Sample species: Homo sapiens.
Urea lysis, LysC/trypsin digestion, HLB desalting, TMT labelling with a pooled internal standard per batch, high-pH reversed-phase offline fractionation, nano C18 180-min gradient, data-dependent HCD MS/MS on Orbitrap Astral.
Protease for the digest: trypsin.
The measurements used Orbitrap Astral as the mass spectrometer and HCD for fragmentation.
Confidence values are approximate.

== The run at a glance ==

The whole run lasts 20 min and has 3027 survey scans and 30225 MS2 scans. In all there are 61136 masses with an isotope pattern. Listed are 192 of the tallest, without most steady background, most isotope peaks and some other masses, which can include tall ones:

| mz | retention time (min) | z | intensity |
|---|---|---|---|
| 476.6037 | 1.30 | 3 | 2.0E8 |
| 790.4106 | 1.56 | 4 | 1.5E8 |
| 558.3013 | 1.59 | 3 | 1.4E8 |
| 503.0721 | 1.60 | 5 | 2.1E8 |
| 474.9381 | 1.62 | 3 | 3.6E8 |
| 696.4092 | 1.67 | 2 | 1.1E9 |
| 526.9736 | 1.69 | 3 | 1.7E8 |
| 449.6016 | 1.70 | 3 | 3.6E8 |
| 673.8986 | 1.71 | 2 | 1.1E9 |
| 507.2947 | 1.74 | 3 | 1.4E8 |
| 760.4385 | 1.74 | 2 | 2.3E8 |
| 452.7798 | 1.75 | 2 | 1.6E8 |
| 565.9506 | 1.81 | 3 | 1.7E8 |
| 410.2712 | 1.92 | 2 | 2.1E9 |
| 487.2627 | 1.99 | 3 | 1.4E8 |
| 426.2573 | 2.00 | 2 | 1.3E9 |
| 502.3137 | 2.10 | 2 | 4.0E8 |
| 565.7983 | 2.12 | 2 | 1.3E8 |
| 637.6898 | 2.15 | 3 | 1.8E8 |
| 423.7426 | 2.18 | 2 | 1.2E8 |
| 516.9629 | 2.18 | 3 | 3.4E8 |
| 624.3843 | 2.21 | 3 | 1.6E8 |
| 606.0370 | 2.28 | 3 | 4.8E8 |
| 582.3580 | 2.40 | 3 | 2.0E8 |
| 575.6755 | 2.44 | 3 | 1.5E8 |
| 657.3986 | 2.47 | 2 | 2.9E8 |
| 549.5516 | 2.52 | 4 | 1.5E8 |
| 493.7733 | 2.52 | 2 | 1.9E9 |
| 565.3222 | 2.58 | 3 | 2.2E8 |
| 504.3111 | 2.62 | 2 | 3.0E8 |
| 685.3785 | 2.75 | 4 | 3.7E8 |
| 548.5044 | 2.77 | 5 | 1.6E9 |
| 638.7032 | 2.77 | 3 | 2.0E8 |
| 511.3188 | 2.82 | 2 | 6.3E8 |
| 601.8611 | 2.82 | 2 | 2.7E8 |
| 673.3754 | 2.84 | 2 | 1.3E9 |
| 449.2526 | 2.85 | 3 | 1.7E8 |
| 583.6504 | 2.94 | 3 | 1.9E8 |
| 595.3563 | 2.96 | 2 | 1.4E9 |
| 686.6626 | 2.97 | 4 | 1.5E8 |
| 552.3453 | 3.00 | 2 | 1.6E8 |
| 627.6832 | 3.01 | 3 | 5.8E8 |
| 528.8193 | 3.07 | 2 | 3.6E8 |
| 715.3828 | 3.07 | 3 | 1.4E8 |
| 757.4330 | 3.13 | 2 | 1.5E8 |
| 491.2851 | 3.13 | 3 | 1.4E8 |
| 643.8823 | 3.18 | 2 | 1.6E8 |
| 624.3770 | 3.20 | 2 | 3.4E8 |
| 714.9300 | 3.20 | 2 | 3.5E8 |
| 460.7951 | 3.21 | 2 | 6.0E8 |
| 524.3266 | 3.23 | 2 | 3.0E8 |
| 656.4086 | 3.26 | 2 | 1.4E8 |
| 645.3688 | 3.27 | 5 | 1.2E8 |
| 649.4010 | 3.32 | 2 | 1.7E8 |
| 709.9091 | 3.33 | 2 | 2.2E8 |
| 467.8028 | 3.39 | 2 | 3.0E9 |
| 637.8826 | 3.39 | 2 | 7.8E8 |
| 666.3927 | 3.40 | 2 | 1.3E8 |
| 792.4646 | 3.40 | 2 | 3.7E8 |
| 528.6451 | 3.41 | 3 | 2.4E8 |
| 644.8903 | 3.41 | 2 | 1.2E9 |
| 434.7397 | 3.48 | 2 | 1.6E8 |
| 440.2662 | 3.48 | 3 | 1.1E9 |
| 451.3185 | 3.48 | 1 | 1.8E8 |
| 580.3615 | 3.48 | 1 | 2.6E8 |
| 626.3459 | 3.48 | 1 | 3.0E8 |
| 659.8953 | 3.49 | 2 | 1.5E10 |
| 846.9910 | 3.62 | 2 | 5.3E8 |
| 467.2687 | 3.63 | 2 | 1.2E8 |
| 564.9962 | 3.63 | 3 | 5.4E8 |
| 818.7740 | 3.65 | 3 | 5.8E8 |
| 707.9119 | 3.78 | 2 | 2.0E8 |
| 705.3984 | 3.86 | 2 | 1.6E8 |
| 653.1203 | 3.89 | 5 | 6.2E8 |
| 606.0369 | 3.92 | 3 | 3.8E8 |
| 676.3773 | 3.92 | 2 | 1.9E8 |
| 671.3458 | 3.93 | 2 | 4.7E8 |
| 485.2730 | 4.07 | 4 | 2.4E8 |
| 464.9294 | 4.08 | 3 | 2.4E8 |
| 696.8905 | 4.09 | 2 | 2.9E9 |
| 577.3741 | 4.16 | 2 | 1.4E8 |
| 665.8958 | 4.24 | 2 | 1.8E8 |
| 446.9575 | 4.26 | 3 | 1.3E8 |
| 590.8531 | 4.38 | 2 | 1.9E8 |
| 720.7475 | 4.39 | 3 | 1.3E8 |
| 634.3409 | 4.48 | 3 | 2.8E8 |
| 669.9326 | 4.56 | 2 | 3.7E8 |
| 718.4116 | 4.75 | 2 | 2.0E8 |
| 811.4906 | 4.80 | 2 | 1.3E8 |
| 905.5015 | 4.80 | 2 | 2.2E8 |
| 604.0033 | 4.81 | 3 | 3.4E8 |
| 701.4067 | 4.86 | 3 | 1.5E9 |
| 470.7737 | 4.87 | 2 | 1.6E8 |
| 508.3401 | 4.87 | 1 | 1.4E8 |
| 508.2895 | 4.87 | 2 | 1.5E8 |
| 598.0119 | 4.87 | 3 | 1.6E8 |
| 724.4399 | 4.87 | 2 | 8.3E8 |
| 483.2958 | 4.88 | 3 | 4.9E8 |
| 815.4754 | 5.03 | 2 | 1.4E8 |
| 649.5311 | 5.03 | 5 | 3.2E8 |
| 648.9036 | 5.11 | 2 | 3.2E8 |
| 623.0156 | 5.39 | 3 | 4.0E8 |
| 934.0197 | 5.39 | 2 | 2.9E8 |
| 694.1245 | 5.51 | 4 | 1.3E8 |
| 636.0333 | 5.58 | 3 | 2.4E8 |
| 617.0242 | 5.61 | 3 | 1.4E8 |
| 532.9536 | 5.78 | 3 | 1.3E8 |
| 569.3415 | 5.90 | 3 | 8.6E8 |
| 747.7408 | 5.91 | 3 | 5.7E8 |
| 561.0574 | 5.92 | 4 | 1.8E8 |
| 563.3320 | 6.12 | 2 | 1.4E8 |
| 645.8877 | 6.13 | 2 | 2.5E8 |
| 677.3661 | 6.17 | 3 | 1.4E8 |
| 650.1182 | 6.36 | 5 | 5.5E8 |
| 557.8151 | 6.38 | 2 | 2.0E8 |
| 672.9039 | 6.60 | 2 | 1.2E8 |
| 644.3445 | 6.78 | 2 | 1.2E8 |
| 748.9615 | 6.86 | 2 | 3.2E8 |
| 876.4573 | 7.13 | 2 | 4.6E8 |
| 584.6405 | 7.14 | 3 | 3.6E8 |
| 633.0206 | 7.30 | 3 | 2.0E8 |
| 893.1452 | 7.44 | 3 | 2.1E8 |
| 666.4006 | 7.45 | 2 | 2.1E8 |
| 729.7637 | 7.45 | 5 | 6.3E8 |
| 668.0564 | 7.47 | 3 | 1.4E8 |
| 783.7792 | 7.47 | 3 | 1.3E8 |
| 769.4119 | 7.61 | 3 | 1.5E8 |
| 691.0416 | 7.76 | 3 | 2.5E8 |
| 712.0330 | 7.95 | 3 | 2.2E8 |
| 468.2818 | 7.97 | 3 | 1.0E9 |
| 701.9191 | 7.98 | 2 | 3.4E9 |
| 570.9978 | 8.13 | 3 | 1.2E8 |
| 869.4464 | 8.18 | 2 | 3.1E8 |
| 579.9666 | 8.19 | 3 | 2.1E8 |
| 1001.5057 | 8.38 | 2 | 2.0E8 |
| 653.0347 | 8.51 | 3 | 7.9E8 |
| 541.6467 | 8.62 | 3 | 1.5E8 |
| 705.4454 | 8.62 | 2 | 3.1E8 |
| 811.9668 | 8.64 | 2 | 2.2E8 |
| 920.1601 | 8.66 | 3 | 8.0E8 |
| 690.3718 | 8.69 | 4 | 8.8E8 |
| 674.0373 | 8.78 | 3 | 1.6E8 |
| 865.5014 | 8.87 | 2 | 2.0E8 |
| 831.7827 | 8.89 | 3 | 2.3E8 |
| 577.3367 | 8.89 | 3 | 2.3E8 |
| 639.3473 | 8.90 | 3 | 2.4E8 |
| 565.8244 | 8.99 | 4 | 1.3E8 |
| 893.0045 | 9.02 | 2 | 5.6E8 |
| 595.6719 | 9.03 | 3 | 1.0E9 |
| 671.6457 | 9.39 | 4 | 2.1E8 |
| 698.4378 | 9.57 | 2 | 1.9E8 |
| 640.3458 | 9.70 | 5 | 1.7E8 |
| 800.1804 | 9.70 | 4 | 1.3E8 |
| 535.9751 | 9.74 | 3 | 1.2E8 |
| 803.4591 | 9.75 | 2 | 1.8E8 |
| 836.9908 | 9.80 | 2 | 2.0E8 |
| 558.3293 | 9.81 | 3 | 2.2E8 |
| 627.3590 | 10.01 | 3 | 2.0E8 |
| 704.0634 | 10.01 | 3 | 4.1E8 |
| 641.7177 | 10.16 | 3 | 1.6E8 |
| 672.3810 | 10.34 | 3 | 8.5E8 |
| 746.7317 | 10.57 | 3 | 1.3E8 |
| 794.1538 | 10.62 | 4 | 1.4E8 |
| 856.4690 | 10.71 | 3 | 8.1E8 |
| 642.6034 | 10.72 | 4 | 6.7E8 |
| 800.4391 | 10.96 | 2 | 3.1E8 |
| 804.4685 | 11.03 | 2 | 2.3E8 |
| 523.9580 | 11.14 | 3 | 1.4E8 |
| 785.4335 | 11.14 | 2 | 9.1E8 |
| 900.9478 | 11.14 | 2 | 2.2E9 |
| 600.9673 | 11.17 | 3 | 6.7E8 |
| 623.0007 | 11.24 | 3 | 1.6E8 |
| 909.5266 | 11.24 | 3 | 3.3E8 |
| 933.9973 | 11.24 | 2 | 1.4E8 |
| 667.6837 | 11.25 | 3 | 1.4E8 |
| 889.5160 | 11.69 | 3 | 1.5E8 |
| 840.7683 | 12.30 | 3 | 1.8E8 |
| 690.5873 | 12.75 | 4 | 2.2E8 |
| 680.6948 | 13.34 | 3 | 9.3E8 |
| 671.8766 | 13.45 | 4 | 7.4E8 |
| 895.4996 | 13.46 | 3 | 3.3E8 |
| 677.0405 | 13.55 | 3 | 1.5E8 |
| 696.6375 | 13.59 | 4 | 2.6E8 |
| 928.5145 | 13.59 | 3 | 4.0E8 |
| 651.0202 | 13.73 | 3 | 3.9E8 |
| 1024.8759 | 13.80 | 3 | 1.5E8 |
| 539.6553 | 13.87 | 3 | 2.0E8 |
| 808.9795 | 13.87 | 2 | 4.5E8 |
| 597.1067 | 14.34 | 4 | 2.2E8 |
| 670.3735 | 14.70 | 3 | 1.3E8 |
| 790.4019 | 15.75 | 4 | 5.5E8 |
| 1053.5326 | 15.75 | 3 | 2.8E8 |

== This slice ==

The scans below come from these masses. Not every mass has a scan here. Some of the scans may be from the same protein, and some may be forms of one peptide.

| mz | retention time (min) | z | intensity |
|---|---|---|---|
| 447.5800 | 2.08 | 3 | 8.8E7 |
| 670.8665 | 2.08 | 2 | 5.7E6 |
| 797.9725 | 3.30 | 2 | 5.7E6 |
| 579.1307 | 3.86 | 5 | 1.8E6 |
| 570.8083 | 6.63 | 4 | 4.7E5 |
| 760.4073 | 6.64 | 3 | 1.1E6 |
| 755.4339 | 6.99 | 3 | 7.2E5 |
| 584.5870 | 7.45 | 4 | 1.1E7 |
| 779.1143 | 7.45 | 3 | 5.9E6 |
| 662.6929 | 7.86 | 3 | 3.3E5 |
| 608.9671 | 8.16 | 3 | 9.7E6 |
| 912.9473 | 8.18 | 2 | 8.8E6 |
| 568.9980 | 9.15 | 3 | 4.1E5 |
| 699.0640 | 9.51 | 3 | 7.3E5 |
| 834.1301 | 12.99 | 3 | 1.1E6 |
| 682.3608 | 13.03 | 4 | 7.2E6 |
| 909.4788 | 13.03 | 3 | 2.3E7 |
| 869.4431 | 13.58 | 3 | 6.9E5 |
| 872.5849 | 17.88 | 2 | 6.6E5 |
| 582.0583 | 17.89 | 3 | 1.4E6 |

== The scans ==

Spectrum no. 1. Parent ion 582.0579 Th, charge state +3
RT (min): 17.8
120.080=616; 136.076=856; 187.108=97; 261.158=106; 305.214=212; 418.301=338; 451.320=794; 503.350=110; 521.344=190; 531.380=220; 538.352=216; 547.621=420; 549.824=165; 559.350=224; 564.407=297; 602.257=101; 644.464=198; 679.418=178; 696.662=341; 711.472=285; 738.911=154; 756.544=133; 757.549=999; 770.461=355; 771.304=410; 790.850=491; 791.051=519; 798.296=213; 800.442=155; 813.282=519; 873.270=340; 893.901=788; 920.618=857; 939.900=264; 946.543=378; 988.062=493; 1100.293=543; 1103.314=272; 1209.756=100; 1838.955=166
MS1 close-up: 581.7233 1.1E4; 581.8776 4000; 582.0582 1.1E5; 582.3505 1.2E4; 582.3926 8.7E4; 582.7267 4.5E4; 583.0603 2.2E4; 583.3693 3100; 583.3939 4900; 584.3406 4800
Top candidate: [+304.2071]-IILLYIFLK[+304.2071]
Confidence in the match: 99%
Other contenders: none
Annotation: 451.32 y1, 564.41 y2, 711.47 y3, 418.30 b1, 531.38 b2, 644.46 b3, 757.55 b4, 920.62 b5, 120.08 immonium F, 136.08 immonium Y, 305.21 tag ion

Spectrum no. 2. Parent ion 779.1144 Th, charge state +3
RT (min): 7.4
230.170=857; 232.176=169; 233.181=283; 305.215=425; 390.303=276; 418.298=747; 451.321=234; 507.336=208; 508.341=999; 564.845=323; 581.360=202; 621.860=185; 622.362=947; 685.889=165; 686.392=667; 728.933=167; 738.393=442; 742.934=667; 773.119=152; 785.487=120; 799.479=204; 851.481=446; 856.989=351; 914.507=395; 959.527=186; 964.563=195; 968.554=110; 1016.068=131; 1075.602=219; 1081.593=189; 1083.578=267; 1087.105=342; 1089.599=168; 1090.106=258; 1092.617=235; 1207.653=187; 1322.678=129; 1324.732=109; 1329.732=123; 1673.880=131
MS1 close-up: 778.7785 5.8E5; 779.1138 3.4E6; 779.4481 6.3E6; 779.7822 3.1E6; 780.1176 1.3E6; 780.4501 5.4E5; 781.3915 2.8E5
Top candidate: [+304.2071]-LYK[+304.2071]DDQLLDDGK[+304.2071]
Confidence in the match: 99%
Other contenders: none
Annotation: 451.32 y1, 508.34 y2, 738.39 y4, 851.48 y5, 964.56 y6, 1092.62 y7, 1207.65 y8, 1322.68 y9, 959.53 y11++, 418.30 b1, 581.36 b2, 507.34 b3++, 564.85 b4++, 622.36 b5++, 686.39 b6++, 742.93 b7++, 799.48 b8++, 856.99 b9++, 914.51 b10++, 1075.60 y7-NH3, 390.30 a1, 773.12 precursor-H2O+++, 305.22 tag ion

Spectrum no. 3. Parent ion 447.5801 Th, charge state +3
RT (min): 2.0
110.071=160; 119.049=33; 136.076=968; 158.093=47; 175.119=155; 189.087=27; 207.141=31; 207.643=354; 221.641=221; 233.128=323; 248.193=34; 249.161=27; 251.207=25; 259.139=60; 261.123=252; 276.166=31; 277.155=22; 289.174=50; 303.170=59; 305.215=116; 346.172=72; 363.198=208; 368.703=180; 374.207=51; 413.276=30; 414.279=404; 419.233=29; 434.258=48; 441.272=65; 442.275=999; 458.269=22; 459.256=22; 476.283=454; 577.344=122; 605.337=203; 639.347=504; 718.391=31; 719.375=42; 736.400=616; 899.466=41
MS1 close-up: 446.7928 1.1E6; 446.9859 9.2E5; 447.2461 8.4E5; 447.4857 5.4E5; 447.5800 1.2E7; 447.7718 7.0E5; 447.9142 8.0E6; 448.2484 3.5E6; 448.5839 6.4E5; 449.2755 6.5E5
Top candidate: [+304.2071]-HYPYISTR
Confidence in the match: 99%
Other contenders: none
Annotation: 175.12 y1, 276.17 y2, 363.20 y3, 476.28 y4, 639.35 y5, 736.40 y6, 368.70 y6++, 899.47 y7, 442.28 b1, 221.64 b1++, 605.34 b2, 303.17 b2++, 158.09 y1-NH3, 259.14 y2-NH3, 346.17 y3-NH3, 458.27 y4-H2O, 459.26 y4-NH3, 718.39 y6-H2O, 719.38 y6-NH3, 414.28 a1, 577.34 a2, 189.09 internal-ST, 233.13 internal-YP-CO, 249.16 internal-YI-CO, 261.12 internal-YP, 277.16 internal-YI, 374.21 internal-PYI, 110.07 immonium H, 136.08 immonium Y, 305.22 tag ion

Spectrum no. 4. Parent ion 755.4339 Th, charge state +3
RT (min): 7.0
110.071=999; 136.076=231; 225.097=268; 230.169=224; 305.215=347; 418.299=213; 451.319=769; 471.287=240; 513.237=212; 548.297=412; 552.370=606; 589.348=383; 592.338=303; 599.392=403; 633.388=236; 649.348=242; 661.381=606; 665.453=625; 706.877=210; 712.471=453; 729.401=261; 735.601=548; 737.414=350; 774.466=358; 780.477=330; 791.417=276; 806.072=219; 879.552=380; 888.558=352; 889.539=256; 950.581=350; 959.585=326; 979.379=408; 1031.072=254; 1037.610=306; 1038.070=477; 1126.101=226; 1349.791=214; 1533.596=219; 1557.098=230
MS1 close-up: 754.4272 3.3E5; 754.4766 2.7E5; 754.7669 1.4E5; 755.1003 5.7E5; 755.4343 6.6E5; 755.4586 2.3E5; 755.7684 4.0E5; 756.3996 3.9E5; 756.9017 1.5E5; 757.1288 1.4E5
Top candidate: [+304.2071]-ENILRASHSAVDITK[+304.2071] with an M+2 precursor
Confidence in the match: 90%
Other contenders: none
Annotation: 451.32 y1, 552.37 y2, 665.45 y3, 780.48 y4, 879.55 y5, 950.58 y6, 1037.61 y7, 548.30 b2, 661.38 b3, 774.47 b4, 633.39 a3, 225.10 internal-SH, 110.07 immonium H, 305.22 tag ion

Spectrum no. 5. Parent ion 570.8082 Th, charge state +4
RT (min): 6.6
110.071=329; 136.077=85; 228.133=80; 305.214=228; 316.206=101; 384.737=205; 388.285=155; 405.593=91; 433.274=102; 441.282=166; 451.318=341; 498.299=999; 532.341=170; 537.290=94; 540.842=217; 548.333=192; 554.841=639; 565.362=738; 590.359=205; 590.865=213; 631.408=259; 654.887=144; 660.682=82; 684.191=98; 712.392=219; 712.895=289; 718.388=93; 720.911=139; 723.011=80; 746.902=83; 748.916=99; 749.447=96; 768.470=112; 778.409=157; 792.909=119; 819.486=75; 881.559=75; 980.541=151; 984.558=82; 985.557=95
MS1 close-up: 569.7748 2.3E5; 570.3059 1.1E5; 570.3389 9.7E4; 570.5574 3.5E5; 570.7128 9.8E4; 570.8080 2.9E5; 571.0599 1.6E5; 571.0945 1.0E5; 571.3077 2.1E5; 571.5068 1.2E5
Top candidate: [+304.2071]-QVVHLNLAEDC[+57.0215]MNK[+304.2071] with an M+1 precursor
Confidence in the match: 99%
Other contenders: none
Annotation: 451.32 y1, 565.36 y2, 433.27 b1, 532.34 b2, 631.41 b3, 768.47 b4, 384.74 b4++, 881.56 b5, 441.28 b5++, 498.30 b6++, 554.84 b7++, 590.36 b8++, 654.89 b9++, 712.39 b10++, 548.33 y2-NH3, 228.13 internal-LN, 110.07 immonium H, 305.21 tag ion, 590.87 b8++ isotope, 712.90 b10++ isotope

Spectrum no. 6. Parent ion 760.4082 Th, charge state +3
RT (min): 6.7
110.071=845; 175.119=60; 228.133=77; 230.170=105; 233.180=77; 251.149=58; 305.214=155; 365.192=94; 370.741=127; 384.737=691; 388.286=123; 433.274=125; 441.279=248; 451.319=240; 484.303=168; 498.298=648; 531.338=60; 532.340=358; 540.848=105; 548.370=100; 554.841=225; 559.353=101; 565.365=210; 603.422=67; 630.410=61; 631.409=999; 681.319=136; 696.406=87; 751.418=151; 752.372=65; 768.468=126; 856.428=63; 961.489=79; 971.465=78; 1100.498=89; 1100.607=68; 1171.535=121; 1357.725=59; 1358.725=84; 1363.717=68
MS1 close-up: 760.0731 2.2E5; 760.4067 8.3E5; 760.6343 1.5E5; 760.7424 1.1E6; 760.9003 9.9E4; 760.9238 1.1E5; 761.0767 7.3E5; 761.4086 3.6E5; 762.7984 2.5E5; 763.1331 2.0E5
Top candidate: [+304.2071]-QVVHLNLAEDC[+57.0215]MNK[+304.2071]
Confidence in the match: 99%
Other contenders: none
Annotation: 451.32 y1, 565.37 y2, 696.41 y3, 856.43 y4, 971.47 y5, 1100.50 y6, 1171.54 y7, 433.27 b1, 532.34 b2, 631.41 b3, 768.47 b4, 384.74 b4++, 441.28 b5++, 498.30 b6++, 554.84 b7++, 603.42 a3, 228.13 internal-LN, 251.15 internal-HL, 365.19 internal-HLN, 110.07 immonium H, 305.21 tag ion

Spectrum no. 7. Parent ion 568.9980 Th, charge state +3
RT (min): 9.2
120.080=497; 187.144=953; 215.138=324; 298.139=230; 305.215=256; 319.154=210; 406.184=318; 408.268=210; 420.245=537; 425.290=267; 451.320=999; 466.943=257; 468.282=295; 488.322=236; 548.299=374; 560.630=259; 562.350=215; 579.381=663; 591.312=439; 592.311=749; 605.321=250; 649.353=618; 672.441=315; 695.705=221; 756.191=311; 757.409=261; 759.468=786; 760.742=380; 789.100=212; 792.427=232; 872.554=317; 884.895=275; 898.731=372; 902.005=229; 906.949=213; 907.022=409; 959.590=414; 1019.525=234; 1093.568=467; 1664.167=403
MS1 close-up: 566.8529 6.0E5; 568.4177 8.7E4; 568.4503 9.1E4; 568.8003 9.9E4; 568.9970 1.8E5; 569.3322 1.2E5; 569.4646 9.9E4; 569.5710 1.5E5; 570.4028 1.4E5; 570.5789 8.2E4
Top candidate: [+304.2071]-DAGTPSLSALTIVR
Confidence in the match: 99%
Other contenders: none
Annotation: 488.32 y4, 672.44 y6, 759.47 y7, 872.55 y8, 959.59 y9, 420.25 b1, 548.30 b3, 649.35 b4, 305.22 tag ion

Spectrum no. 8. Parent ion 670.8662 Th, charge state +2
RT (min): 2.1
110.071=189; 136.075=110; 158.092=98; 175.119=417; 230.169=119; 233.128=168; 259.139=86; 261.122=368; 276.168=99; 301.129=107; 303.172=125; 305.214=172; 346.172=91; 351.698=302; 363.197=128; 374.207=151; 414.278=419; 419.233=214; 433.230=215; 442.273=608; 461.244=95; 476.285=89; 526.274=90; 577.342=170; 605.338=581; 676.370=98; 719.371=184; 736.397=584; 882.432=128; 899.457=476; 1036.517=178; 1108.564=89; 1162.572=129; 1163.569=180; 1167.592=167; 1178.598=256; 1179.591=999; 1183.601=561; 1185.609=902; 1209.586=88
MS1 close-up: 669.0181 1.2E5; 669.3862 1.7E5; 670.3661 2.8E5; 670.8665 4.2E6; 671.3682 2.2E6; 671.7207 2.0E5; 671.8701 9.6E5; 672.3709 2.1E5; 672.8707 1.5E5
The same neutral mass as scan 3, at another charge and at about the same time. Recurring here: that scan's b1, b2, y1, y2, y3, y4, y6 and y7.
Top candidate: [+304.2071]-HYPYISTR
Confidence in the match: 99%
Other contenders: none
Annotation: 175.12 y1, 276.17 y2, 363.20 y3, 476.29 y4, 736.40 y6, 899.46 y7, 442.27 b1, 605.34 b2, 433.23 b4++, 158.09 y1-NH3, 259.14 y2-NH3, 346.17 y3-NH3, 719.37 y6-NH3, 882.43 y7-NH3, 414.28 a1, 577.34 a2, 233.13 internal-YP-CO, 261.12 internal-YP, 374.21 internal-PYI, 110.07 immonium H, 136.08 immonium Y, 305.21 tag ion

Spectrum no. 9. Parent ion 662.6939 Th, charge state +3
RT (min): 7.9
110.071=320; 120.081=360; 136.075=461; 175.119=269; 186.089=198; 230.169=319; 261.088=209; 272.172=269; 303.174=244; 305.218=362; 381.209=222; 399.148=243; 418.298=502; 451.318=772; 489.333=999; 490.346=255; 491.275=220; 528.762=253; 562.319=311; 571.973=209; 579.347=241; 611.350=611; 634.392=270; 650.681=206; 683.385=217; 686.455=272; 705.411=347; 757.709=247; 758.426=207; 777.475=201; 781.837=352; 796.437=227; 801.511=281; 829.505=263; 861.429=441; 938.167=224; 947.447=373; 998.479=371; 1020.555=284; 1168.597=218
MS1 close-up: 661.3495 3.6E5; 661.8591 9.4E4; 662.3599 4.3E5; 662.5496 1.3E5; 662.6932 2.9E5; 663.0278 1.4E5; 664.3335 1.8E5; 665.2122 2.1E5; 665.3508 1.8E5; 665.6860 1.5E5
Top candidate: [+304.2071]-ADLTIGLHGEWVSQR
Confidence in the match: 99%
Other contenders: none
Annotation: 175.12 y1, 303.17 y2, 861.43 y7, 998.48 y8, 1168.60 y10, 491.28 b2, 705.41 b4, 110.07 immonium H

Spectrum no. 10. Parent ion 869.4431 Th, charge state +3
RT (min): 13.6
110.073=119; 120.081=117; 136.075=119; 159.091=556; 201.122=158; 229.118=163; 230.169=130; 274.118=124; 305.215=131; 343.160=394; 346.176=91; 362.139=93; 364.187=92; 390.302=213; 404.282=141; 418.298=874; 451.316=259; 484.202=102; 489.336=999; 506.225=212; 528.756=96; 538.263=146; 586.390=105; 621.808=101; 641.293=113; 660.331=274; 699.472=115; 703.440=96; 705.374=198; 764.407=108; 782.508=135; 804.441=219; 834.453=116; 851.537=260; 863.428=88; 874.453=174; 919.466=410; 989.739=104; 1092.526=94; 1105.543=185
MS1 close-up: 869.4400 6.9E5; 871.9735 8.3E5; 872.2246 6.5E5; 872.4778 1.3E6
Top candidate: [+304.2071]-DGDLVDWWTQQSASNFK[+304.2071] with an M+1 precursor
Confidence in the match: 80%
Other contenders: none
Annotation: 451.32 y1, 705.37 b4, 804.44 b5, 919.47 b6, 1105.54 b7, 863.43 precursor-NH3+++, 120.08 immonium F, 159.09 immonium W, 305.22 tag ion

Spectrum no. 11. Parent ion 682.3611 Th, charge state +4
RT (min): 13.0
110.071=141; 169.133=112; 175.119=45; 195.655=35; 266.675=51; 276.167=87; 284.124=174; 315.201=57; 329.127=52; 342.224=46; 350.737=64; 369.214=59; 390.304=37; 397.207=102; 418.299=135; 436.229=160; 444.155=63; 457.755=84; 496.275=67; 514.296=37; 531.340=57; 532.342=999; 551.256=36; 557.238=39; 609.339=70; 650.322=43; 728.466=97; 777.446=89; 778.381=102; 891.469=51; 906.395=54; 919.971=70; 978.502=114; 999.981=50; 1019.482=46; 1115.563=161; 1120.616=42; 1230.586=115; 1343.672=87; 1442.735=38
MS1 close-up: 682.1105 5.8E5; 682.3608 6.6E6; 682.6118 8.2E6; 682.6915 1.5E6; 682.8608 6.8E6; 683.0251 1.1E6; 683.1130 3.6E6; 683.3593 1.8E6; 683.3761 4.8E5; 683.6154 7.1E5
Top candidate: [+304.2071]-INPVC[+57.0215]PADLVIDHSIQVDFNR
Confidence in the match: 99%
Other contenders: none
Annotation: 175.12 y1, 436.23 y3, 551.26 y4, 650.32 y5, 778.38 y6, 891.47 y7, 978.50 y8, 1115.56 y9, 1230.59 y10, 1343.67 y11, 1442.74 y12, 919.97 y16++, 999.98 y17++, 418.30 b1, 532.34 b2, 728.47 b4, 390.30 a1, 284.12 internal-PAD, 329.13 internal-C[+57.0215]PA, 397.21 internal-PADL, 444.16 internal-C[+57.0215]PAD, 496.28 internal-PADLV, 110.07 immonium H

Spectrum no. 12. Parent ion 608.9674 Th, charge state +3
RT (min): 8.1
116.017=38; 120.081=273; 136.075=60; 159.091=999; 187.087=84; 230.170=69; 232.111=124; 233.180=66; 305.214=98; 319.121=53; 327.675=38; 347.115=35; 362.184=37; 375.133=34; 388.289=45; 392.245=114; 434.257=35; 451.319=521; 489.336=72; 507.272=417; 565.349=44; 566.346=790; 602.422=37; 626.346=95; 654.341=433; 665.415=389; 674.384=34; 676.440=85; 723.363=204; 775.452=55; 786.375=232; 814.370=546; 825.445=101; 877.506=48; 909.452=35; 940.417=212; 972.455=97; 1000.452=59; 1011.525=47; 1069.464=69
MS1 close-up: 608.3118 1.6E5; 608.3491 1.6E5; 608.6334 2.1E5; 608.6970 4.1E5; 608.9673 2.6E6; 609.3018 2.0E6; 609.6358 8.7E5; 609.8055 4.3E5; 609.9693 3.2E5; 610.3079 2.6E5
Top candidate: [+304.2071]-SDFC[+57.0215]WC[+57.0215]VDK[+304.2071]
Confidence in the match: 99%
Other contenders: none
Annotation: 451.32 y1, 566.35 y2, 665.42 y3, 825.45 y4, 1011.53 y5, 392.25 b1, 507.27 b2, 654.34 b3, 814.37 b4, 1000.45 b5, 626.35 a3, 786.38 a4, 972.46 a5, 319.12 internal-C[+57.0215]W-CO, 347.12 internal-C[+57.0215]W, 375.13 internal-C[+57.0215]VD, 120.08 immonium F, 159.09 immonium W, 305.21 tag ion

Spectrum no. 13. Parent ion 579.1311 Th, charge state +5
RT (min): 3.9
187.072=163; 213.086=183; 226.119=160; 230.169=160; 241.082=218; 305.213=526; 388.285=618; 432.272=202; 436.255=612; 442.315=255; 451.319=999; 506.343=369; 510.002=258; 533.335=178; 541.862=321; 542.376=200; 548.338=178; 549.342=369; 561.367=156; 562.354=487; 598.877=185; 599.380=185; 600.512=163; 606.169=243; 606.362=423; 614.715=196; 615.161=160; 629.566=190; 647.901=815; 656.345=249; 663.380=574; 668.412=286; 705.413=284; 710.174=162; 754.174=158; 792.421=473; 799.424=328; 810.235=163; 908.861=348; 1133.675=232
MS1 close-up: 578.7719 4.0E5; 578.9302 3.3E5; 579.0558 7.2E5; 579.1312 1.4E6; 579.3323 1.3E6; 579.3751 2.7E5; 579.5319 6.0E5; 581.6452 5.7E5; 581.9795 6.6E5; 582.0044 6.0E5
Top candidate: [+304.2071]-MLGGEEEK[+304.2071]DPDAQK[+304.2071]K[+304.2071]
Confidence in the match: 99%
Other contenders: none
Annotation: 451.32 y1, 442.32 y2++, 506.34 y3++, 541.86 y4++, 599.38 y5++, 647.90 y6++, 432.27 y6+++, 705.41 y7++, 614.72 y8+++, 436.26 b1, 549.34 b2, 606.36 b3, 663.38 b4, 792.42 b5, 799.42 b9++, 187.07 internal-GE, 213.09 internal-DP, 548.34 internal-K[+304.2071]D, 561.37 internal-QK[+304.2071], 562.35 internal-EK[+304.2071], 305.21 tag ion

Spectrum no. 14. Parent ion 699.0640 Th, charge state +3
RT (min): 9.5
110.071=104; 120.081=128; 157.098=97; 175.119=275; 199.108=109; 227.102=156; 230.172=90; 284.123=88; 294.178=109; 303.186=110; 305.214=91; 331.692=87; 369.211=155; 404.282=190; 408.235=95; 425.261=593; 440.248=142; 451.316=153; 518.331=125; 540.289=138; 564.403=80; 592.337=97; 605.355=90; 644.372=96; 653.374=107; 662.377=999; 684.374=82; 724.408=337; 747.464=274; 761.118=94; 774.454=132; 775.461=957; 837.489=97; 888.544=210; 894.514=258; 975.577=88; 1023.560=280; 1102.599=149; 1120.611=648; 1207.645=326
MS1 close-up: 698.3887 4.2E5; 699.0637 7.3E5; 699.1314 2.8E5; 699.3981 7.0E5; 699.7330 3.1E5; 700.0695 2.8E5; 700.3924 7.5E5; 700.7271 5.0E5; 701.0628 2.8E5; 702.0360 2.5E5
Top candidate: [+304.2071]-VNSGLISPEGLAIDHIR
Confidence in the match: 99%
Other contenders: none
Annotation: 175.12 y1, 425.26 y3, 540.29 y4, 653.37 y5, 724.41 y6, 837.49 y7, 894.51 y8, 1023.56 y9, 1120.61 y10, 1207.65 y11, 404.28 b1, 518.33 b2, 605.36 b3, 662.38 b4, 775.46 b5, 888.54 b6, 975.58 b7, 408.24 y3-NH3, 1102.60 y10-H2O, 644.37 b4-H2O, 747.46 a5, 199.11 internal-PE-CO, 227.10 internal-PE, 284.12 internal-PEG, 110.07 immonium H, 305.21 tag ion

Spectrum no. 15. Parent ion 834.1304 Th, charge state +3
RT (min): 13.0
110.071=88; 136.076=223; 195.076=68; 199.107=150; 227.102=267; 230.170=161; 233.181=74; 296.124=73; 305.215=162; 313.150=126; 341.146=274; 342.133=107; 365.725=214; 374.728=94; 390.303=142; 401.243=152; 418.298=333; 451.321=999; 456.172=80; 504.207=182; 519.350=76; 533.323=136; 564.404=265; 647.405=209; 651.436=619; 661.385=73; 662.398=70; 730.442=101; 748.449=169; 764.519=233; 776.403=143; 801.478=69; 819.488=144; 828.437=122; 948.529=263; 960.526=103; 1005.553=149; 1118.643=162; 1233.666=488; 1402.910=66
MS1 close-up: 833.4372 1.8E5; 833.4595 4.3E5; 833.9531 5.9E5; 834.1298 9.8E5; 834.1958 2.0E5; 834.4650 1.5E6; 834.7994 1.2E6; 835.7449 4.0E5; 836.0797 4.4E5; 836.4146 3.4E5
Top candidate: [+304.2071]-ITQTAEGLDPENYLSIK[+304.2071]
Confidence in the match: 99%
Other contenders: none
Annotation: 451.32 y1, 564.40 y2, 651.44 y3, 764.52 y4, 418.30 b1, 519.35 b2, 647.41 b3, 748.45 b4, 819.49 b5, 948.53 b6, 1005.55 b7, 1118.64 b8, 1233.67 b9, 730.44 b4-H2O, 801.48 b5-H2O, 390.30 a1, 199.11 internal-PE-CO, 227.10 internal-PE, 341.15 internal-PEN, 456.17 internal-DPEN, 504.21 internal-PENY, 136.08 immonium Y, 305.22 tag ion

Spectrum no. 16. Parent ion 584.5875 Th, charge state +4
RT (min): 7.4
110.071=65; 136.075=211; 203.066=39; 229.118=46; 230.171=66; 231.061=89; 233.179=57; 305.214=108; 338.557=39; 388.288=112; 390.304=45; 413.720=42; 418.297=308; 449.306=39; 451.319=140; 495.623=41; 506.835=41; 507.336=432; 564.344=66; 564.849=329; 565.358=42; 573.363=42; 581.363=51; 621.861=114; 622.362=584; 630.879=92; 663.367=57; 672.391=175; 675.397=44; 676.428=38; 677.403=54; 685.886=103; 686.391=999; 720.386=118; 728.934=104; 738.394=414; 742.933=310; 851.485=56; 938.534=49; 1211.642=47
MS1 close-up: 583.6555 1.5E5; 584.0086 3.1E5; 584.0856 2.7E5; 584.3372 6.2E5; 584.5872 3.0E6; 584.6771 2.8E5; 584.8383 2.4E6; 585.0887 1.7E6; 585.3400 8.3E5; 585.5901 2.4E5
Same neutral mass as scan 2, at another charge and at about the same time. Recurring here: that scan's b3++, b4++, b5++, b6++, b7++, y1, y4 and y5.
Top candidate: [+304.2071]-LYK[+304.2071]DDQLLDDGK[+304.2071]
Confidence in the match: 99%
Other contenders: none
Annotation: 451.32 y1, 738.39 y4, 851.49 y5, 418.30 b1, 581.36 b2, 507.34 b3++, 564.85 b4++, 622.36 b5++, 686.39 b6++, 742.93 b7++, 720.39 y4-H2O, 390.30 a1, 203.07 internal-DD-CO, 229.12 internal-LD, 231.06 internal-DD, 663.37 internal-K[+304.2071]DD, 136.08 immonium Y, 305.21 tag ion

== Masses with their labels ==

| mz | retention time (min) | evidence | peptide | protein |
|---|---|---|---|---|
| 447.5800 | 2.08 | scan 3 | [+304.2071]-HYPYISTR | STXBP1 |
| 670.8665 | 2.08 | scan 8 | [+304.2071]-HYPYISTR | STXBP1 |
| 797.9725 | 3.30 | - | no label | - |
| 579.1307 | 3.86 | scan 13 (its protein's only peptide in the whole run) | [+304.2071]-MLGGEEEK[+304.2071]DPDAQK[+304.2071]K[+304.2071] | CPLX2 (rests on one peptide) |
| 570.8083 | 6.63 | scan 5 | [+304.2071]-QVVHLNLAEDC[+57.0215]MNK[+304.2071] with an M+1 precursor | STXBP3 |
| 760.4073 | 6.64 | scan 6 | [+304.2071]-QVVHLNLAEDC[+57.0215]MNK[+304.2071] | STXBP3 |
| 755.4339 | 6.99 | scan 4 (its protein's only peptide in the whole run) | [+304.2071]-ENILRASHSAVDITK[+304.2071] with an M+2 precursor | GPHN (rests on one peptide) |
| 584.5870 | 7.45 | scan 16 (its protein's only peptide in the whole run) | [+304.2071]-LYK[+304.2071]DDQLLDDGK[+304.2071] | ELOB (rests on one peptide) |
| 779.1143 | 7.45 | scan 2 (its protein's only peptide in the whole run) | [+304.2071]-LYK[+304.2071]DDQLLDDGK[+304.2071] | ELOB (rests on one peptide) |
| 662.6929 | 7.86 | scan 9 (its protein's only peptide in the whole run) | [+304.2071]-ADLTIGLHGEWVSQR | APCDD1 (rests on one peptide) |
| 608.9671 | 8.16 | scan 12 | [+304.2071]-SDFC[+57.0215]WC[+57.0215]VDK[+304.2071] | NID2 |
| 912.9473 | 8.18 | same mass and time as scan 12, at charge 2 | [+304.2071]-SDFC[+57.0215]WC[+57.0215]VDK[+304.2071] | NID2 |
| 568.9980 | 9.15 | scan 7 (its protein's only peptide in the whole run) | [+304.2071]-DAGTPSLSALTIVR | PCDHGC3 (rests on one peptide) |
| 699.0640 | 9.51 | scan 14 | [+304.2071]-VNSGLISPEGLAIDHIR | NID2 |
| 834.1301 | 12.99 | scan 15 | [+304.2071]-ITQTAEGLDPENYLSIK[+304.2071] | NID2 |
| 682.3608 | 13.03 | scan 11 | [+304.2071]-INPVC[+57.0215]PADLVIDHSIQVDFNR | ACO1 |
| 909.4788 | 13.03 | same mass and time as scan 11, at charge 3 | [+304.2071]-INPVC[+57.0215]PADLVIDHSIQVDFNR | ACO1 |
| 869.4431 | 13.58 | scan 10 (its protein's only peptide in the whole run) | [+304.2071]-DGDLVDWWTQQSASNFK[+304.2071] with an M+1 precursor (uncertain) | MME, if the peptide is right (rests on one peptide) |
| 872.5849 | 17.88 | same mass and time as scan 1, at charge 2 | [+304.2071]-IILLYIFLK[+304.2071] | STXBP1 |
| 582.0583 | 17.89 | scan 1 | [+304.2071]-IILLYIFLK[+304.2071] | STXBP1 |

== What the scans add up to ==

- Scans 1, 3 and 8: 2 peptides of Syntaxin-binding protein 1 (STXBP1, P61764). These scans cover residues 407-415 and 498-505 of its 594 residues.
- Scans 12, 14 and 15: 3 peptides of Nidogen-2 (NID2, Q14112). These scans cover residues 629-645, 1058-1066 and 1181-1197 of its 1375 residues.